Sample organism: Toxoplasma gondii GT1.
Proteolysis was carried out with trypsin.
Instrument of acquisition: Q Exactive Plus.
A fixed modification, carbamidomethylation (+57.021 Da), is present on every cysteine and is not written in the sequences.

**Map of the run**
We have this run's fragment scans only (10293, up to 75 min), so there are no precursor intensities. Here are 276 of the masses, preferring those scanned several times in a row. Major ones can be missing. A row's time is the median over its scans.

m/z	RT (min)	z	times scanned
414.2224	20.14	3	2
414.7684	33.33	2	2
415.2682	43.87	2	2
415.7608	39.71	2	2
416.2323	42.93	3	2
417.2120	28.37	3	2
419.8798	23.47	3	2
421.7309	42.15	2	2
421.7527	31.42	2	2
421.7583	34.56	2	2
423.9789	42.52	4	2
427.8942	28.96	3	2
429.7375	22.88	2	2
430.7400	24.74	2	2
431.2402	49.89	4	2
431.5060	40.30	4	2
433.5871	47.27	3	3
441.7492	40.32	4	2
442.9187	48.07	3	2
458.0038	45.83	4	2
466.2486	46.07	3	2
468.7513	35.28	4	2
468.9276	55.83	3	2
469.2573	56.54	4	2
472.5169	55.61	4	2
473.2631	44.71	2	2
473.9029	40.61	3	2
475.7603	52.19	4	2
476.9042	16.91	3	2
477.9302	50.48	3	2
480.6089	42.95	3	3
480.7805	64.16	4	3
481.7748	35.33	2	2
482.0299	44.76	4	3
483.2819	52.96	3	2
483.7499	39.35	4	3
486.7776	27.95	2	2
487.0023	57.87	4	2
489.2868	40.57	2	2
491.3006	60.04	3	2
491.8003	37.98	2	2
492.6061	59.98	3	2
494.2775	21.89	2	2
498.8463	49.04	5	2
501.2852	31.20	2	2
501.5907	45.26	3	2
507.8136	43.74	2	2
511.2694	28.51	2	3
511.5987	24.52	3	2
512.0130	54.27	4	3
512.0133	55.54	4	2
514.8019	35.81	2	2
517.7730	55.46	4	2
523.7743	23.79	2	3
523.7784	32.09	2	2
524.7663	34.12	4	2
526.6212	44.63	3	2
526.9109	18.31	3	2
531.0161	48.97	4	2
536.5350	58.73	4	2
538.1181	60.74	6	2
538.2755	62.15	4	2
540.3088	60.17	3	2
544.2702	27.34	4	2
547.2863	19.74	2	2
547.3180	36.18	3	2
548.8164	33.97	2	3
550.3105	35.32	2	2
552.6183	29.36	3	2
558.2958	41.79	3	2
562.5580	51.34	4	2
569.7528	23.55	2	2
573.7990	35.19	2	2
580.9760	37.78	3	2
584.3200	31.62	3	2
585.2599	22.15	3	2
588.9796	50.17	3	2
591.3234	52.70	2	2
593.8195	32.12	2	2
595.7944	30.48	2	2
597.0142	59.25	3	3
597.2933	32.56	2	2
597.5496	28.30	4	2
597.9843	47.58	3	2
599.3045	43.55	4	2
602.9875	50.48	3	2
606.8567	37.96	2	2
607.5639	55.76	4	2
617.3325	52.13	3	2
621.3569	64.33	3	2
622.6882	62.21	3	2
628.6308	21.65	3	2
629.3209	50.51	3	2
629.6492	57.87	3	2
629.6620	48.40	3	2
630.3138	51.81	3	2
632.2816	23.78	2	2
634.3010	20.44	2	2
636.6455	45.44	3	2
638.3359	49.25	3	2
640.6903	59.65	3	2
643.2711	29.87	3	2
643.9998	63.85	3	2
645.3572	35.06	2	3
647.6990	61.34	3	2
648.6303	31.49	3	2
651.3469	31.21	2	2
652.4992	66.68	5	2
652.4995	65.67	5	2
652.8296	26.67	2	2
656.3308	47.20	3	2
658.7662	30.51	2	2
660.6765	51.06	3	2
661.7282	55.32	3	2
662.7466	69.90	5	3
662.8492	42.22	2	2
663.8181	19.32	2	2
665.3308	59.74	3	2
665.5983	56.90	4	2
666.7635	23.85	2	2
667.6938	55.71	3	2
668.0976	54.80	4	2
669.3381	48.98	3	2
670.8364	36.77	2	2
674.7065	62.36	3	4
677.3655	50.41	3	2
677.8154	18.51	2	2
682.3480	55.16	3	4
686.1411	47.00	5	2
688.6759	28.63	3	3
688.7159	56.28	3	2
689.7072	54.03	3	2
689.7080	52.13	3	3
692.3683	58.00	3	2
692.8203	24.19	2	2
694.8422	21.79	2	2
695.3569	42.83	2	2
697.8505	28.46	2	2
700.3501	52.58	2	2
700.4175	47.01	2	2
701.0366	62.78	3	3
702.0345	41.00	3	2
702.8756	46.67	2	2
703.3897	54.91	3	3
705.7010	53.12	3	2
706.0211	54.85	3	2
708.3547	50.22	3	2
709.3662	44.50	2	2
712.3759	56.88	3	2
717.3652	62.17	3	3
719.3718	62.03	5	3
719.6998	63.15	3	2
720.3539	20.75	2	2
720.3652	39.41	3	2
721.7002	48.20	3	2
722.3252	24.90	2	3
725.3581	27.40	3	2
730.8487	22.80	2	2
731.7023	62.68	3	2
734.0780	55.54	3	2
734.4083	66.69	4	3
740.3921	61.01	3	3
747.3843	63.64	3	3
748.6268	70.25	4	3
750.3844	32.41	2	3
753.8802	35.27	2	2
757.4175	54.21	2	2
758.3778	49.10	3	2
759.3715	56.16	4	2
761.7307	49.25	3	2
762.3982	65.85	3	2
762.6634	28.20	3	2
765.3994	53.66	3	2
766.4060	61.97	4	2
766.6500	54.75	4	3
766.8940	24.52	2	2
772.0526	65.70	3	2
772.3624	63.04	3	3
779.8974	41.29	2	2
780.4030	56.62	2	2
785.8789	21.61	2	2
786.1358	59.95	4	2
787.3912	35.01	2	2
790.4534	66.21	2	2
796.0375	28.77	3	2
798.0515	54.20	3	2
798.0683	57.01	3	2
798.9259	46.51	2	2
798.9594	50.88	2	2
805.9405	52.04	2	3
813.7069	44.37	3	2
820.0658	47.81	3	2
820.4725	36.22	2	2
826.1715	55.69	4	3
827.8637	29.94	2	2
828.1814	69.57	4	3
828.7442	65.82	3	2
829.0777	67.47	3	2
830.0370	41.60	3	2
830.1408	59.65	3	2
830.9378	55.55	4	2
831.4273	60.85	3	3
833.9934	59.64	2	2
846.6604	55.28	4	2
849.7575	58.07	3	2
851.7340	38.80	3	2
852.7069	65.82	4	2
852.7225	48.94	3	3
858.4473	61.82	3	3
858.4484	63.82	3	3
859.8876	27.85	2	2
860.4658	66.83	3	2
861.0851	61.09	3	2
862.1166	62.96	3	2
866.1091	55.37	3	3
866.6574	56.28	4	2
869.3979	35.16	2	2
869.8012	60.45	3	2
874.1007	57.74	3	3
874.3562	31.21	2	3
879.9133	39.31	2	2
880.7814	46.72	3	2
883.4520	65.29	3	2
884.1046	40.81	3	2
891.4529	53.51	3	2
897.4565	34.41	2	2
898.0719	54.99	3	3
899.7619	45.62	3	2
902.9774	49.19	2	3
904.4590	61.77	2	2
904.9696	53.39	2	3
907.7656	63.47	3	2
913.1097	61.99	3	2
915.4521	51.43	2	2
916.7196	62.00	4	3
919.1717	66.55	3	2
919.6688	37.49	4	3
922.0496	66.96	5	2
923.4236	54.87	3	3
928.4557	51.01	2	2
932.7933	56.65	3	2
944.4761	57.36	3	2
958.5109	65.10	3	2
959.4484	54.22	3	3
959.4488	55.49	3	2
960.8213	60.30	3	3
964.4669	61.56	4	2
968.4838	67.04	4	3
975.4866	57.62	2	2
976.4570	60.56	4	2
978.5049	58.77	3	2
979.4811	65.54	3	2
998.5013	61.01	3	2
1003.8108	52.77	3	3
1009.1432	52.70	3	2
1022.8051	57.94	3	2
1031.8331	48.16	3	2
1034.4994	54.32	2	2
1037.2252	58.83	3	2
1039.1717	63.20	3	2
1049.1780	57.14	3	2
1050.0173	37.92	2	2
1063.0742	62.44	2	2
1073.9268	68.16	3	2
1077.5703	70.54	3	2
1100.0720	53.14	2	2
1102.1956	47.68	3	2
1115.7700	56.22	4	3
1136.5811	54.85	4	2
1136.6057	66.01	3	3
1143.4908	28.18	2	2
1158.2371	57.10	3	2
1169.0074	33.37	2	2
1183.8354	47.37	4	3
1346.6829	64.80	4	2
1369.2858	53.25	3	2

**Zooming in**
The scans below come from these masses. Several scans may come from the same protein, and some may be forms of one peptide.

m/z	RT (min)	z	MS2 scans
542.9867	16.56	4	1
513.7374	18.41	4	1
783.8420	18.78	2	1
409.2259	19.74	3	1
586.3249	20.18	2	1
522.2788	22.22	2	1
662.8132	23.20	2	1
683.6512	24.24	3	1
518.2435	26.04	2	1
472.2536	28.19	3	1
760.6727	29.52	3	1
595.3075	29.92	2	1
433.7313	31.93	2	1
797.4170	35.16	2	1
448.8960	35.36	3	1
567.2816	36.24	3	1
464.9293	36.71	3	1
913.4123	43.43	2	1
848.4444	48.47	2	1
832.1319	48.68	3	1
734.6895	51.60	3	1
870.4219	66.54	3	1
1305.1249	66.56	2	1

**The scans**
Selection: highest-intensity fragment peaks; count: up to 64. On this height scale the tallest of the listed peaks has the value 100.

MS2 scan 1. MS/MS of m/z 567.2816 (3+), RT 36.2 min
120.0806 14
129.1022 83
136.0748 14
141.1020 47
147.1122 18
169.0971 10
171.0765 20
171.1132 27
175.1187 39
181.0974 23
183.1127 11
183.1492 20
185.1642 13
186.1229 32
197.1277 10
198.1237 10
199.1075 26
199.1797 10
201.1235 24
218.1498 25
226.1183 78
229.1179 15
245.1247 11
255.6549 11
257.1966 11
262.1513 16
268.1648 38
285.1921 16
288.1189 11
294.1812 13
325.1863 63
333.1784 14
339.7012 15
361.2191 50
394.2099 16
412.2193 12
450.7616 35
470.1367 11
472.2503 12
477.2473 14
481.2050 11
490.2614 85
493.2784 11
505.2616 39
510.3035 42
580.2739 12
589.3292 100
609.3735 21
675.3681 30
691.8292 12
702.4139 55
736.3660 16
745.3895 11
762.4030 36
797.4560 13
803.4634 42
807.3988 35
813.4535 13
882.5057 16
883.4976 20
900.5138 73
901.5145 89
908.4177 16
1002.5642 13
Proposed peptide: IDDHVGVAMSGITADAK
How sure: 99%
Runners-up: none
Peak annotations:
ion	m/z
y1-H2O	129.1022
y1	147.1122
a2	201.1235
y2	218.1498
b2	229.1179
y3	333.1784
b4	481.2050
y5	505.2616
b5	580.2739
y7	675.3681
b7	736.3660
y8	762.4030
b8	807.3988

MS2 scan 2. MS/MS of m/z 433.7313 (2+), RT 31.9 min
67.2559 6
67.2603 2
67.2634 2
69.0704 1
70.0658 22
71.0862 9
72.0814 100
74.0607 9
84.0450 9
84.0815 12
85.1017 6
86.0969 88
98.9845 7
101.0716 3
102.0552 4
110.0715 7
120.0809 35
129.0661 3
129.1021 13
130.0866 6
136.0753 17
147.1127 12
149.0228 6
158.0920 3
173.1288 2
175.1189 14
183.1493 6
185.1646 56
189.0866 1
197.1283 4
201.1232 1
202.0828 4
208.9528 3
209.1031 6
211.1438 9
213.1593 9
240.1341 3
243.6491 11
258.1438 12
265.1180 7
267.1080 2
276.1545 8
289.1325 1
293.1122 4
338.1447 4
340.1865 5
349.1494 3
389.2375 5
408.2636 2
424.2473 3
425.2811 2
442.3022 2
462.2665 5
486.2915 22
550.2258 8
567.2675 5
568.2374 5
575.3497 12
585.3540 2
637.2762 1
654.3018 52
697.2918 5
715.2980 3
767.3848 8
Proposed peptide: VISNFMR
How sure: 95%
Runners-up: none
Peak annotations:
ion	m/z
imm V	72.0814
imm L/I	86.0969
imm F	120.0809
y1-NH3	158.0920
int(IS-CO)	173.1288
y1	175.1189
a2	185.1646
int(IS)	201.1232
int(SN)	202.0828
b2	213.1593
y2-NH3	289.1325
int(SNF)	349.1494
y4	567.2675
y5-NH3	637.2762
y5	654.3018
y6	767.3848

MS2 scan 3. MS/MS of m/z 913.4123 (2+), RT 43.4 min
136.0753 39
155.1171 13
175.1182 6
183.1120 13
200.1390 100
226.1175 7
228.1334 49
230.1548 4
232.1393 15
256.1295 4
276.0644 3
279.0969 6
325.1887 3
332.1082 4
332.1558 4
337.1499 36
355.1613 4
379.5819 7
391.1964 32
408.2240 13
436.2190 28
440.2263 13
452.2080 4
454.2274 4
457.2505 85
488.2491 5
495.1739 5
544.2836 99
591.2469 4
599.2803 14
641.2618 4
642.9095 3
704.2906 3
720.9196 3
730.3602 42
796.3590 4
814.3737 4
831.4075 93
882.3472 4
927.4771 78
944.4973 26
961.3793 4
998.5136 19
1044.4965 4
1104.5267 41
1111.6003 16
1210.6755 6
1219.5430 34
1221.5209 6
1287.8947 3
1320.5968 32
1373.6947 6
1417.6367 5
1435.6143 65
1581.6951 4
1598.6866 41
Proposed peptide: NLYDTDCITWSPQGR
How sure: 99%
Runners-up: none
Peak annotations:
ion	m/z
imm Y	136.0753
y1	175.1182
a2	200.1390
int(PQ)	226.1175
b2	228.1334
y2	232.1393
int(DC)	276.0644
int(YD)	279.0969
int(DTD)	332.1082
b3	391.1964
y4-NH3	440.2263
y4	457.2505
int(ITWS)	488.2491
int(YDTD)	495.1739
y5	544.2836
b6-H2O	704.2906
y6	730.3602
y7	831.4075
y8	944.4973
y9	1104.5267
y10	1219.5430
y11	1320.5968
y12	1435.6143
y13	1598.6866

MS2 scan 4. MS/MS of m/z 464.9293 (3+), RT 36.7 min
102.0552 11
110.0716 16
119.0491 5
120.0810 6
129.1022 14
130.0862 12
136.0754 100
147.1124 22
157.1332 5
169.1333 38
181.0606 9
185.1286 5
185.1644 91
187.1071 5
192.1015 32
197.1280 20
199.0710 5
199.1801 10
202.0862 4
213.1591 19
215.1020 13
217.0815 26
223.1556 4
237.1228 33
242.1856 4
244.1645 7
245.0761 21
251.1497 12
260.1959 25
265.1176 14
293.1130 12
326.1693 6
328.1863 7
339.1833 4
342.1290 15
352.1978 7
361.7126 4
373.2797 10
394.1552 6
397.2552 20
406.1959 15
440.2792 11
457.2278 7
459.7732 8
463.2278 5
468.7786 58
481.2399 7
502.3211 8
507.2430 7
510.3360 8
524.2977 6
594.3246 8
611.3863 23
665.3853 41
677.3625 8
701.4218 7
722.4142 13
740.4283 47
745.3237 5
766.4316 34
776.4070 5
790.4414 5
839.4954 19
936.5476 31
Proposed peptide: LVDEPVETLHLK
How sure: 99%
Runners-up: none
Peak annotations:
ion	m/z
imm E	102.0552
imm H	110.0716
y1-H2O	129.1022
y1-NH3	130.0862
y1	147.1124
int(PV-CO)	169.1333
a2	185.1644
int(VD-CO)	187.1071
int(PV)	197.1280
b2	213.1591
int(VD)	215.1020
int(DE-CO)	217.0815
int(LH-CO)	223.1556
y2-H2O	242.1856
int(DE)	245.0761
int(LH)	251.1497
y2	260.1959
int(EPV)	326.1693
b3	328.1863
int(DEP)	342.1290
int(TLH)	352.1978
y6-H2O 2+	361.7126
y3	397.2552
b4	457.2278
y8-H2O 2+	459.7732
y8 2+	468.7786
int(ETLH)	481.2399
y4	510.3360
y9-H2O 2+	524.2977
y5	611.3863
int(PVETLH)	677.3625
y6-H2O	722.4142
y6	740.4283
y7	839.4954
y8	936.5476

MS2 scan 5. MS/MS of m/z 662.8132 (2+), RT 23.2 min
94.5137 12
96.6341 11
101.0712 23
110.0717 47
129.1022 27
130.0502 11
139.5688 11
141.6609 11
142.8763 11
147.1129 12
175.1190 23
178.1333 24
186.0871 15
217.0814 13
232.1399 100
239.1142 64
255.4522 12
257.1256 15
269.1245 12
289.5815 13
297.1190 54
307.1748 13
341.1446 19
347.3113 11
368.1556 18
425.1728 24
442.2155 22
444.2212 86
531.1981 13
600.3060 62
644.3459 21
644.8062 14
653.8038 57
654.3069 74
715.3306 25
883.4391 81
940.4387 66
Proposed peptide: QGAGAGPADGVPDGR
How sure: 99%
Runners-up: none
Peak annotations:
ion	m/z
a1	101.0712
y1	175.1190
b2	186.0871
y2	232.1399
b3-H2O	239.1142
b3	257.1256
b4-NH3	297.1190
int(GPAD)	341.1446
b5-NH3	368.1556
b6-NH3	425.1728
y9 2+	442.2155
y4	444.2212
y6	600.3060
precursor-H2O 2+	653.8038
precursor-NH3 2+	654.3069
y7	715.3306
y9	883.4391
y10	940.4387

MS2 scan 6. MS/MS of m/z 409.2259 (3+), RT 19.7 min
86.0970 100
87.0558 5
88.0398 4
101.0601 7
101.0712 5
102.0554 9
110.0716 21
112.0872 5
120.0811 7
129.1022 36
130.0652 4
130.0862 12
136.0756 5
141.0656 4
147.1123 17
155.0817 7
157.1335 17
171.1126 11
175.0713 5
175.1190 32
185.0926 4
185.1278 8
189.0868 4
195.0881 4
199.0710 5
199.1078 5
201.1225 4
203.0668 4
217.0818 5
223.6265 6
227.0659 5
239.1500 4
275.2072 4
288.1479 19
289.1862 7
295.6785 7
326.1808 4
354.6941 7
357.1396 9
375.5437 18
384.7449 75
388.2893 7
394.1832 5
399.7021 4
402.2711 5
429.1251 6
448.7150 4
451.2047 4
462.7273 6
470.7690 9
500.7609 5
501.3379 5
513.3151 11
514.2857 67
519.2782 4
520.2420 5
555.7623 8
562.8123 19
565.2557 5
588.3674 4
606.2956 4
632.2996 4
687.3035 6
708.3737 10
Proposed peptide: TPSGDVRPIQR
How sure: 99%
Runners-up: none
Peak annotations:
ion	m/z
imm L/I	86.0970
imm D	88.0398
imm Q	101.0712
imm R-NH3	112.0872
a2	171.1126
y1	175.1190
int(PS)	185.0926
b2	199.1078
int(PSGD)	357.1396
y10 3+	375.5437
y6 2+	384.7449
y8 2+	470.7690
y4	513.3151
y9 2+	514.2857
y10 2+	562.8123

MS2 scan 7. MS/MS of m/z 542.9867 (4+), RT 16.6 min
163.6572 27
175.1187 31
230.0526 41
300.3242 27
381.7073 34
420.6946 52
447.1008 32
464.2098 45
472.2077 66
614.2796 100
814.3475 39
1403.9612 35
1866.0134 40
Proposed peptide: TDSHTSGDSEKPSPEAACHR
How sure: 90%
Runners-up: none
Peak annotations:
ion	m/z
y1	175.1187
y7 2+	420.6946
y8 2+	464.2098
y3	472.2077
y5	614.2796
y15 2+	814.3475

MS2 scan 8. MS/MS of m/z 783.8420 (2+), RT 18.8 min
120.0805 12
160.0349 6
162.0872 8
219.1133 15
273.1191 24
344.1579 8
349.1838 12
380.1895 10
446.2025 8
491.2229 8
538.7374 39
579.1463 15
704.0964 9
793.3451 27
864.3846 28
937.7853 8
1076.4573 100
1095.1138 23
Proposed peptide: FASGQPDAGQGSDSSR
How sure: 90%
Runners-up: none
Peak annotations:
ion	m/z
imm F	120.0805
b2	219.1133
int(SGQ)	273.1191
int(ASGQ)	344.1579
y3	349.1838
y4-H2O	446.2025
b5	491.2229
y11 2+	538.7374
y8	793.3451
y9	864.3846
y11	1076.4573

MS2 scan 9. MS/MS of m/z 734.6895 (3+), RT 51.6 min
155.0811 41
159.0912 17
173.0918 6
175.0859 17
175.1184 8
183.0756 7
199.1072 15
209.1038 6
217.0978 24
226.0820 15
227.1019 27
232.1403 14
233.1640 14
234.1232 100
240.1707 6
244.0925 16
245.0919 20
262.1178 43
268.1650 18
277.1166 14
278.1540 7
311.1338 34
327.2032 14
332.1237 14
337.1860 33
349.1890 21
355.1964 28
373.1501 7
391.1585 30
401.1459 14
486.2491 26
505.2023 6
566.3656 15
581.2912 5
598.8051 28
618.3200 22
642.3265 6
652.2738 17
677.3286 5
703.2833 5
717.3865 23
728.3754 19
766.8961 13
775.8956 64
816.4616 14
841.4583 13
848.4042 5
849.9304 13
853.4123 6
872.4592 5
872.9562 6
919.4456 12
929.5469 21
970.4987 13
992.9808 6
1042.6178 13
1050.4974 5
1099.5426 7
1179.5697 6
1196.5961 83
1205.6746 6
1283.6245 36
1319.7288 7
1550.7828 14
Proposed peptide: NFENFPGLSPEELELHAMK
How sure: 99%
Runners-up: none
Peak annotations:
ion	m/z
int(PG)	155.0811
int(PE-CO)	199.1072
int(HA)	209.1038
int(EN-H2O)	226.0820
int(PE)	227.1019
a2	234.1232
int(EN)	244.0925
b2-NH3	245.0919
b2	262.1178
int(PGL)	268.1650
int(FE)	277.1166
y2	278.1540
y3	349.1890
int(PGLS)	355.1964
b3-H2O	373.1501
b3	391.1585
y4	486.2491
b4	505.2023
int(PGLSPE)	581.2912
y10 2+	598.8051
b5	652.2738
y6	728.3754
y14-H2O 2+	766.8961
y14 2+	775.8956
y7	841.4583
y8	970.4987
y9	1099.5426
y10-NH3	1179.5697
y10	1196.5961
y11	1283.6245
y14	1550.7828
Likely co-fragmented peptide: EAQLQQWNYLLVVGEKER (3+, m/z 735.06): y1 175.1184, y5 618.3200, y6 717.3865, y9 1042.6178, y11 1319.7288

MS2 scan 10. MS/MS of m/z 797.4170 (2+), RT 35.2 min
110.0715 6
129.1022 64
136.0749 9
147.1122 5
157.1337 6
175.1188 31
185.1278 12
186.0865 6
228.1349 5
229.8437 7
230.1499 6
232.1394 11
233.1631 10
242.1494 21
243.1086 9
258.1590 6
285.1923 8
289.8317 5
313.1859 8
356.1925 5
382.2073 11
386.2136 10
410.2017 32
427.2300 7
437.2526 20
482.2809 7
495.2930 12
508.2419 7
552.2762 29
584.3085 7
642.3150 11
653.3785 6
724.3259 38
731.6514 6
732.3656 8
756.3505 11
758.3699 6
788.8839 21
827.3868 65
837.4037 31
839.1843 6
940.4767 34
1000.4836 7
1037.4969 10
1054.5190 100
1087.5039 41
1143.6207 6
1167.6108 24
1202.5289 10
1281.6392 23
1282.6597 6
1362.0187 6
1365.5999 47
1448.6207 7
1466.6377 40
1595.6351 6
Proposed peptide: LAGANINIANCHLGR
How sure: 99%
Runners-up: none
Peak annotations:
ion	m/z
imm H	110.0715
a2	157.1337
y1	175.1188
b2	185.1278
int(AN)	186.0865
int(NI)	228.1349
y2	232.1394
b3	242.1494
int(GAN)	243.1086
a4	285.1923
b4	313.1859
int(GANI)	356.1925
b5-NH3	410.2017
b5	427.2300
y4	482.2809
y10 2+	584.3085
y5	642.3150
y14-NH3 2+	732.3656
y6	756.3505
y7	827.3868
y8	940.4767
y9-NH3	1037.4969
y9	1054.5190
y10	1167.6108
y11	1281.6392

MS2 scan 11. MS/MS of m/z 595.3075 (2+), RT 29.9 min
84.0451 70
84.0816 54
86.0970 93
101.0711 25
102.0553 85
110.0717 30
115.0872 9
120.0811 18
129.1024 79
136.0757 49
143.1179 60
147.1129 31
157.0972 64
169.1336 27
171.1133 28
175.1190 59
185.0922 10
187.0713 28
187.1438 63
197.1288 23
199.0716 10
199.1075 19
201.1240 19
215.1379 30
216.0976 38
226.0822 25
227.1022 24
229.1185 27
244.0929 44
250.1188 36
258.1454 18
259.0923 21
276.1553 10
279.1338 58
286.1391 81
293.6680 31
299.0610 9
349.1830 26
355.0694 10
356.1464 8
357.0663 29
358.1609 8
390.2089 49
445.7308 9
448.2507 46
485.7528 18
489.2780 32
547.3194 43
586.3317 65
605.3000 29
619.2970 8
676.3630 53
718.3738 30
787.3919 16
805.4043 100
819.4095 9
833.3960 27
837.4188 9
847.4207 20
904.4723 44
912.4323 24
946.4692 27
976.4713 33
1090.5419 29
Proposed peptide: VGEVEEVVSSR
How sure: 99%
Runners-up: none
Peak annotations:
ion	m/z
imm E-H2O	84.0451
imm E	102.0553
a2	129.1024
b2	157.0972
y1	175.1190
a3	258.1454
b3	286.1391
y3	349.1830
int(EVE)	358.1609
y4	448.2507
y5	547.3194
y6	676.3630
y7-H2O	787.3919
y7	805.4043
y8	904.4723
y10	1090.5419

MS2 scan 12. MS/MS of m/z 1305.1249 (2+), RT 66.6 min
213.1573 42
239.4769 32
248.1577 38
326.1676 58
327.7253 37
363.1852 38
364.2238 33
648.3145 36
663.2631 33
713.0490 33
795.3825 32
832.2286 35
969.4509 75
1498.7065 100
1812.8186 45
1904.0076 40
Proposed peptide: VLVCDPIDQAGMDILSSFADVDTK
How sure: 90%
Runners-up: none
Peak annotations:
ion	m/z
b2	213.1573
y2	248.1577
int(DPI)	326.1676
y3	363.1852
y6	648.3145
y7	795.3825
y9	969.4509
y14	1498.7065
y17	1812.8186

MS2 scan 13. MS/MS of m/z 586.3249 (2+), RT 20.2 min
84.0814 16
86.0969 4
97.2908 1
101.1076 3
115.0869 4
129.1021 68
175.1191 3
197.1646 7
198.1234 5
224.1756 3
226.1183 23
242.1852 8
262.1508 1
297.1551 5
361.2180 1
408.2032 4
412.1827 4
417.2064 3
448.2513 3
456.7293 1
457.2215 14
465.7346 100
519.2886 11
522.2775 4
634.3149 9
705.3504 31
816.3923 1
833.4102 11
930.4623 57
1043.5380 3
Proposed peptide: KIPQADASVSR
How sure: 99%
Runners-up: none
Peak annotations:
ion	m/z
imm K-NH3	84.0814
imm L/I	86.0969
a1	101.1076
y1	175.1191
int(PQ-CO)	198.1234
b2-H2O	224.1756
int(PQ)	226.1183
b2	242.1852
y2	262.1508
int(PQA)	297.1551
y3	361.2180
y8-H2O 2+	408.2032
int(PQAD)	412.1827
y8 2+	417.2064
y4	448.2513
y9-H2O 2+	456.7293
y9-NH3 2+	457.2215
y9 2+	465.7346
y5	519.2886
y10 2+	522.2775
y6	634.3149
y7	705.3504
y8	833.4102
y9	930.4623
y10	1043.5380

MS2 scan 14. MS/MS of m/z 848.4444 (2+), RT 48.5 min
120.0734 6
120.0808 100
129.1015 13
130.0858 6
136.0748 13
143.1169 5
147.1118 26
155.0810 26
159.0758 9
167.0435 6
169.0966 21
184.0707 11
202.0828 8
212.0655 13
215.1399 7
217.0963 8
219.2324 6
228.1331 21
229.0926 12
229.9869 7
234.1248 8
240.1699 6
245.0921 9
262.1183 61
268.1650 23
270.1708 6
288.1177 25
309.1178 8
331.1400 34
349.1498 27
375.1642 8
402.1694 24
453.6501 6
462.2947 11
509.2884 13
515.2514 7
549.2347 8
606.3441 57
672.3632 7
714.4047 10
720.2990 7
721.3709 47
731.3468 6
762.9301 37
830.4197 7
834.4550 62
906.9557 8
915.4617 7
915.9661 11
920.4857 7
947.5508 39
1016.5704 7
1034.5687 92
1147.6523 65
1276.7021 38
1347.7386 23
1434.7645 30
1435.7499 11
Proposed peptide: FNSAELSLLDGSTTLK
How sure: 99%
Runners-up: none
Peak annotations:
ion	m/z
imm F	120.0808
y1-H2O	129.1015
y1-NH3	130.0858
y1	147.1118
int(SA)	159.0758
int(NS-H2O)	184.0707
int(NS)	202.0828
int(TL)	215.1399
a2	234.1248
b2-NH3	245.0921
b2	262.1183
int(SAE)	288.1177
b3-H2O	331.1400
b3	349.1498
y4	462.2947
b5	549.2347
y6	606.3441
y7	721.3709
y8	834.4550
y10-H2O	1016.5704
y10	1034.5687
y11	1147.6523
y12	1276.7021
y13	1347.7386
y14	1434.7645

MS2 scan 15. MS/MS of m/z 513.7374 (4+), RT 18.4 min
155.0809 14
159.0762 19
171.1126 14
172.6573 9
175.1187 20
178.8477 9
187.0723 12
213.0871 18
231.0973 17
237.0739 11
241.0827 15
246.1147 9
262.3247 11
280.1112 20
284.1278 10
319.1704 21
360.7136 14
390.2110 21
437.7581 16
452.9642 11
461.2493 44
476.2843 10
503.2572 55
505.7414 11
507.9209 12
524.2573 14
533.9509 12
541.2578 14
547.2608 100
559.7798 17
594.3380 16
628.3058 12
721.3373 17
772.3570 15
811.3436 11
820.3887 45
Proposed peptide: EEGPPTGEHAGEETKGEAAR
How sure: 90%
Runners-up: none
Peak annotations:
ion	m/z
int(GP)	155.0809
int(TG)	159.0762
y1	175.1187
int(EG)	187.0723
a2	231.0973
b2-H2O	241.0827
y5	503.2572
y10 2+	524.2573
y16 3+	547.2608
y11 2+	559.7798
y12 2+	628.3058
y14 2+	721.3373
y16 2+	820.3887

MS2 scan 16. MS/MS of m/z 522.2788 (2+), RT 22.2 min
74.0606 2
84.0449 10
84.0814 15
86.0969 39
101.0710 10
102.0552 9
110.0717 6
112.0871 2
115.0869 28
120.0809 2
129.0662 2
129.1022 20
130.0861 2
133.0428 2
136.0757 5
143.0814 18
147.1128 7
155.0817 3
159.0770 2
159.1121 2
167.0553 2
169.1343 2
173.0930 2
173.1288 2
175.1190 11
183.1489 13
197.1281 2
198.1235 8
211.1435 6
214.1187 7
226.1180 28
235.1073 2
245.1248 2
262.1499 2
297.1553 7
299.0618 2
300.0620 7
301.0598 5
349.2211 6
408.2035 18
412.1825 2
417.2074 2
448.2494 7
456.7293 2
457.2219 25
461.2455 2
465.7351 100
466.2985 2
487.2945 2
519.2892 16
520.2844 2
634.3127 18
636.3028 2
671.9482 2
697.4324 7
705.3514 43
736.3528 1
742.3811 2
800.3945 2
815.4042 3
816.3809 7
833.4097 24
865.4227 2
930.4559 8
Against scan 13, the neutral mass is about 128.09 Da lighter. Recurring here: that scan's y4, y5, y6, y7, y8, y8 2+, y9 and y9 2+.
Proposed peptide: IPQADASVSR
How sure: 99%
Runners-up: none
Peak annotations:
ion	m/z
imm Q-NH3	84.0449
imm L/I	86.0969
imm Q	101.0710
imm R-NH3	112.0871
int(AS)	159.0770
y1	175.1190
a2	183.1489
int(PQ-CO)	198.1235
b2	211.1435
int(PQ)	226.1180
y2-NH3	245.1248
y2	262.1499
int(PQA)	297.1553
y8-H2O 2+	408.2035
int(PQAD)	412.1825
y8 2+	417.2074
y4	448.2494
y9-H2O 2+	456.7293
y9-NH3 2+	457.2219
y9 2+	465.7351
y5	519.2892
y6	634.3127
y7	705.3514
y8-H2O	815.4042
y8-NH3	816.3809
y8	833.4097
y9	930.4559

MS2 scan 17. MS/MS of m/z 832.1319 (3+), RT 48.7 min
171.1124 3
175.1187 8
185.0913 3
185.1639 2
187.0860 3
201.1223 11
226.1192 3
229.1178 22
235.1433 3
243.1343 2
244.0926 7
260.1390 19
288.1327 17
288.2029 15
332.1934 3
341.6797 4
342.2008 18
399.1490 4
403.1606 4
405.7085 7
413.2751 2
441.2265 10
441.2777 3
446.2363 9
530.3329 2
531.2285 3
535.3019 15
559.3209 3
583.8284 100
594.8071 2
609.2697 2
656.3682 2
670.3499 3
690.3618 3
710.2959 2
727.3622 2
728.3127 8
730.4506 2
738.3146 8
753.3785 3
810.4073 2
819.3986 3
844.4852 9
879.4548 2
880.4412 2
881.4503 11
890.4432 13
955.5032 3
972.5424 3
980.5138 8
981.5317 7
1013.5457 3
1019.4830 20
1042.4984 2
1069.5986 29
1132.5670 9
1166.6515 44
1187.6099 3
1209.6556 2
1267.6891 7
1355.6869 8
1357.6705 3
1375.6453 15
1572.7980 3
Proposed peptide: VELVVSKEELTTPPQNSILELR
How sure: 99%
Runners-up: none
Peak annotations:
ion	m/z
y1	175.1187
a2	201.1223
int(PQ)	226.1192
b2	229.1178
int(EL)	243.1343
y2	288.2029
b3	342.2008
y4	530.3329
y9 2+	535.3019
y10 2+	583.8284
y6	730.4506
y7	844.4852
y8	972.5424
b9	1013.5457
y9	1069.5986
y10	1166.6515
b11-H2O	1209.6556
y11	1267.6891

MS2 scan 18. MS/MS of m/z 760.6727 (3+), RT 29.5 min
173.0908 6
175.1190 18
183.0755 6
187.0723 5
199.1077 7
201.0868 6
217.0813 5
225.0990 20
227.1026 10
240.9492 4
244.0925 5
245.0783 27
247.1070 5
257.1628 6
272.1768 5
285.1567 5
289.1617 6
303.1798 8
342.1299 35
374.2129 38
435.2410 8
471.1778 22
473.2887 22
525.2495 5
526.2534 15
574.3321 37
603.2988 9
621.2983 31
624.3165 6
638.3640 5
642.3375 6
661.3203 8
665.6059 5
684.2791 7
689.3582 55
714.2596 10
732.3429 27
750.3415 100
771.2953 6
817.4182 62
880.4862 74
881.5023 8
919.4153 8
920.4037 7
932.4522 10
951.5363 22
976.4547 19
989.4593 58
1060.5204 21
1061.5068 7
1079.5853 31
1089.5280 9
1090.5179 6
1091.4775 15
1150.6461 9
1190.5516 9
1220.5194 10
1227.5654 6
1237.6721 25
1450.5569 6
Proposed peptide: HSPLGEEPEDEAGDGADTVAQR
How sure: 99%
Runners-up: none
Peak annotations:
ion	m/z
int(EA-CO)	173.0908
y1	175.1190
int(EA-H2O)	183.0755
int(GE)	187.0723
int(EP-CO)	199.1077
int(EA)	201.0868
int(DT)	217.0813
b2	225.0990
int(EP)	227.1026
int(AGD)	244.0925
int(ED)	245.0783
y2	303.1798
int(PED)	342.1299
y3	374.2129
b4	435.2410
y4	473.2887
int(PLGEE)	526.2534
y5	574.3321
b6-H2O	603.2988
b6	621.2983
y6	689.3582
b7-H2O	732.3429
b7	750.3415
y8	817.4182
y9	932.4522
b9	976.4547
y10	989.4593
y11	1060.5204
b10	1091.4775
b11	1220.5194

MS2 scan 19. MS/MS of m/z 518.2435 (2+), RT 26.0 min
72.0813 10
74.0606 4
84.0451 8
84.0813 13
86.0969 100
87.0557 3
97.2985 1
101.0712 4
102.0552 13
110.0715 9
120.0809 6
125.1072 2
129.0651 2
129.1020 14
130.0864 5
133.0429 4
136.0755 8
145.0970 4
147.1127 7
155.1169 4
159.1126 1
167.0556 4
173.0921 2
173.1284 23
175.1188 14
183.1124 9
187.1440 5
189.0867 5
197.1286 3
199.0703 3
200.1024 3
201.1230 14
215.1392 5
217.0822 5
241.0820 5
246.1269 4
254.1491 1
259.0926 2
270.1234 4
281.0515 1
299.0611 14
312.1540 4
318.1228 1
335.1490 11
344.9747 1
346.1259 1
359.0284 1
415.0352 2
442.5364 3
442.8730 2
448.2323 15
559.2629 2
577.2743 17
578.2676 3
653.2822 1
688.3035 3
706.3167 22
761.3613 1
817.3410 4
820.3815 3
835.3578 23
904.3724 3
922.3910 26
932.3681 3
Proposed peptide: LSEEELCR
How sure: 99%
Runners-up: none
Peak annotations:
ion	m/z
imm E-H2O	84.0451
imm L/I	86.0969
imm E	102.0552
imm C(cam)	133.0429
a2	173.1284
y1	175.1188
b2-H2O	183.1124
int(SE-CO)	189.0867
int(SE-H2O)	199.0703
b2	201.1230
int(SE)	217.0822
int(EE-H2O)	241.0820
int(EE)	259.0926
b3-H2O	312.1540
y2-NH3	318.1228
y2	335.1490
int(SEE)	346.1259
y3	448.2323
y4-H2O	559.2629
y4	577.2743
y5-H2O	688.3035
y5	706.3167
y6-H2O	817.3410
y6	835.3578
y7-H2O	904.3724
y7	922.3910

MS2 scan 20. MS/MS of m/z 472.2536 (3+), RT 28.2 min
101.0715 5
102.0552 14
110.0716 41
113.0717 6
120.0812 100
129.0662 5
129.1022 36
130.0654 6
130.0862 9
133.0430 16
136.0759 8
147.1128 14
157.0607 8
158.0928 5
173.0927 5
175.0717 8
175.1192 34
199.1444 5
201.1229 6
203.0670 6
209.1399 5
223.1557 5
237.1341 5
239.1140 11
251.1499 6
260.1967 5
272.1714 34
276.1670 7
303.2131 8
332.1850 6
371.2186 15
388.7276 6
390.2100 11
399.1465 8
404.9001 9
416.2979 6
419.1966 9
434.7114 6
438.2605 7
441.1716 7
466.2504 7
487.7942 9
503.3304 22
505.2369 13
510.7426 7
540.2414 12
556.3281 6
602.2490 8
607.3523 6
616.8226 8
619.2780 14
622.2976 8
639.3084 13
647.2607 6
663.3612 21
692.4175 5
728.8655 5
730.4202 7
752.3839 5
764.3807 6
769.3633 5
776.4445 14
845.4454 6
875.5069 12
Proposed peptide: SDTHVVLCSLKR
How sure: 99%
Runners-up: none
Peak annotations:
ion	m/z
imm H	110.0716
imm C(cam)	133.0430
y1-NH3	158.0928
a2	175.0717
y1	175.1192
b2	203.0670
y2	303.2131
y5 2+	332.1850
y9 3+	371.2186
y6 2+	388.7276
y10 3+	404.9001
y3	416.2979
y7 2+	438.2605
b4	441.1716
precursor-H2O 3+	466.2504
y8 2+	487.7942
y4	503.3304
b5	540.2414
y9 2+	556.3281
b6	639.3084
y5	663.3612
b7	752.3839
y6	776.4445
y7	875.5069
Likely co-fragmented peptide: CTHFTFNDNTR (3+, m/z 471.54): y2 276.1670, y3 390.2100, b3 399.1465, y4 505.2369, y5 619.2780, b5 647.2607

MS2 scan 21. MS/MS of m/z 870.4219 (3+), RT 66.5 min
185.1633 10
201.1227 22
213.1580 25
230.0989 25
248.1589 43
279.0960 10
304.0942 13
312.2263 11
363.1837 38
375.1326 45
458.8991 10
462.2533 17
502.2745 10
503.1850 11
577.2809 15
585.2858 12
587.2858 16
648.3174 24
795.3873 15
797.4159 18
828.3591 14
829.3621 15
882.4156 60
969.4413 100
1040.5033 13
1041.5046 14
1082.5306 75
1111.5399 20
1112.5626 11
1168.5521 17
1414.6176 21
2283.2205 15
The same neutral mass as scan 12, in a different charge state and at about the same time. The peaks in common include scan 12's b2, y2, y3, y6, y7 and y9.
Proposed peptide: VLVCDPIDQAGMDILSSFADVDTK
How sure: 99%
Runners-up: none
Peak annotations:
ion	m/z
a2	185.1633
int(LS)	201.1227
b2	213.1580
y2	248.1589
int(GMD)	304.0942
b3	312.2263
y3	363.1837
int(VCD)	375.1326
y4	462.2533
y5	577.2809
b5	587.2858
y6	648.3174
y7	795.3873
b7	797.4159
y8	882.4156
y9	969.4413
b9	1040.5033
b9 M+1	1041.5046
y10	1082.5306
b10	1111.5399
b11	1168.5521
b13	1414.6176

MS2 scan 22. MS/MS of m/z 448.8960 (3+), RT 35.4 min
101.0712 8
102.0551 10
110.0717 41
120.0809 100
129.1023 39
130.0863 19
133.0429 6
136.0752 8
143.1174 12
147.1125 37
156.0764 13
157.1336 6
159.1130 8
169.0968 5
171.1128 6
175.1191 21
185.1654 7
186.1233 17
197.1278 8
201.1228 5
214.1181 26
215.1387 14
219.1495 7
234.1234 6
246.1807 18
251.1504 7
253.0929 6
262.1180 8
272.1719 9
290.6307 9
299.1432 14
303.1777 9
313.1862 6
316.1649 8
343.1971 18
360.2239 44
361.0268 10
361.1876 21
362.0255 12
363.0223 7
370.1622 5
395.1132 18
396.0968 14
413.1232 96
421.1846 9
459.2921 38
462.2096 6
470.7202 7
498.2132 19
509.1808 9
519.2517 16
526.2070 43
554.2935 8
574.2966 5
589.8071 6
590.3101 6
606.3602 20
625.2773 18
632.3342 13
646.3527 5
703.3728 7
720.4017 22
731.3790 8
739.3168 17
Proposed peptide: CDHIVNFVNVK
How sure: 99%
Runners-up: none
Peak annotations:
ion	m/z
imm H	110.0717
imm F	120.0809
y1-H2O	129.1023
y1-NH3	130.0863
a1	133.0429
y1	147.1125
int(VN-CO)	186.1233
int(VN)	214.1181
int(NF-CO)	234.1234
y2	246.1807
int(HI)	251.1504
int(DH)	253.0929
int(NF)	262.1180
int(VNV)	313.1862
y3-NH3	343.1971
y3	360.2239
int(VNF)	361.1876
b6 2+	370.1622
b3-H2O	395.1132
b3	413.1232
y4	459.2921
a4	498.2132
b4	526.2070
y5	606.3602
b5	625.2773
y6-NH3	703.3728
y6	720.4017
b6	739.3168

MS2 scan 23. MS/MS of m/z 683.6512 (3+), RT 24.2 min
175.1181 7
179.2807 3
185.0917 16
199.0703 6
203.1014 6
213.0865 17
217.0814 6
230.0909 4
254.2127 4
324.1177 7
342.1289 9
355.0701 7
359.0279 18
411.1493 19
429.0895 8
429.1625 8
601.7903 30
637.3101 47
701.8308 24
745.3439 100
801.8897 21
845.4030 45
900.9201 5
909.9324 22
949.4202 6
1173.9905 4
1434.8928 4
Proposed peptide: ETESLSEAPRPSSEEASSR
How sure: 99%
Runners-up: none
Peak annotations:
ion	m/z
y1	175.1181
int(PS)	185.0917
int(ES-H2O)	199.0703
a2	203.1014
b2-H2O	213.0865
int(ES)	217.0814
b3-H2O	342.1289
b4-H2O	429.1625
y11 2+	601.7903
y12 2+	637.3101
y13 2+	701.8308
y14 2+	745.3439
y15 2+	801.8897
y16 2+	845.4030
y17-H2O 2+	900.9201
y17 2+	909.9324
y9	949.4202

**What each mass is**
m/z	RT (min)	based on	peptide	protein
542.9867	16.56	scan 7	TDSHTSGDSEKPSPEAACHR	Ubiquitin-specific protease USP4 (S7UXP7)
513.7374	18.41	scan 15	EEGPPTGEHAGEETKGEAAR	RRM domain-containing protein (S7UUT7)
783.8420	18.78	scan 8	FASGQPDAGQGSDSSR	RRM domain-containing protein (S7UUT7)
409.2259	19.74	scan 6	TPSGDVRPIQR	Ubiquitin-specific protease USP4 (S7UXP7)
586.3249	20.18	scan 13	KIPQADASVSR	D-3-phosphoglycerate dehydrogenase (A0A125YMY8)
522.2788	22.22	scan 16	IPQADASVSR	D-3-phosphoglycerate dehydrogenase (A0A125YMY8)
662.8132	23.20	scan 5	QGAGAGPADGVPDGR	RRM domain-containing protein (S7UUT7)
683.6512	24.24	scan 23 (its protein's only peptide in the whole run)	ETESLSEAPRPSSEEASSR	MIF4G domain-containing protein (S7WGU6) (rests on one peptide)
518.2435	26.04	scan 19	LSEEELCR	D-3-phosphoglycerate dehydrogenase (A0A125YMY8)
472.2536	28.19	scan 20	SDTHVVLCSLKR	Putative proteasome subunit alpha type 1 (S7V092)
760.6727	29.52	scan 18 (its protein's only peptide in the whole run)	HSPLGEEPEDEAGDGADTVAQR	tRNA (Uracil-5-)-methyltransferase (S7V0K0) (rests on one peptide)
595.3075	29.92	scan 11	VGEVEEVVSSR	RRM domain-containing protein (S7UUT7)
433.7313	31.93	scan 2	VISNFMR	Putative proteasome subunit alpha type 1 (S7V092)
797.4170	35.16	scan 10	LAGANINIANCHLGR	D-3-phosphoglycerate dehydrogenase (A0A125YMY8)
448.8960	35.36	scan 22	CDHIVNFVNVK	D-3-phosphoglycerate dehydrogenase (A0A125YMY8)
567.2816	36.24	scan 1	IDDHVGVAMSGITADAK	Putative proteasome subunit alpha type 1 (S7V092)
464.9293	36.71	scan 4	LVDEPVETLHLK	D-3-phosphoglycerate dehydrogenase (A0A125YMY8)
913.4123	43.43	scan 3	NLYDTDCITWSPQGR	Putative proteasome subunit alpha type 1 (S7V092)
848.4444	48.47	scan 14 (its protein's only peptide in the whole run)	FNSAELSLLDGSTTLK	Putative activator of hsp90 ATPase (S7UKP1) (rests on one peptide)
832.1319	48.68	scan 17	VELVVSKEELTTPPQNSILELR	D-3-phosphoglycerate dehydrogenase (A0A125YMY8)
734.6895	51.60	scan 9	NFENFPGLSPEELELHAMK	Putative proteasome subunit alpha type 1 (S7V092)
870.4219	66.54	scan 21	VLVCDPIDQAGMDILSSFADVDTK	D-3-phosphoglycerate dehydrogenase (A0A125YMY8)
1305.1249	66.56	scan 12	VLVCDPIDQAGMDILSSFADVDTK	D-3-phosphoglycerate dehydrogenase (A0A125YMY8)

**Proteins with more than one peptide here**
- Scans 1, 2, 3, 9 and 20: 5 peptides of Putative proteasome subunit alpha type 1 (TGGT1_278050, S7V092). These scans cover residues 4-18, 40-51, 66-89 and 175-193 of its 247 residues.
- Scans 4, 10, 12, 13, 16, 17, 19, 21 and 22: 8 peptides of D-3-phosphoglycerate dehydrogenase (TGGT1_239820, A0A125YMY8). These scans cover residues 18-41, 44-51, 128-138, 357-368, 394-404, 412-433 and 533-547 of its 604 residues.
- Scans 5, 8, 11 and 15: 4 peptides of RRM domain-containing protein (TGGT1_206670, S7UUT7). These scans cover residues 249-275, 544-563 and 1535-1549 of its 2072 residues.
- Scans 6 and 7: 2 peptides of Ubiquitin-specific protease USP4 (TGGT1_263420, S7UXP7). These scans cover residues 739-758 and 790-800 of its 1171 residues.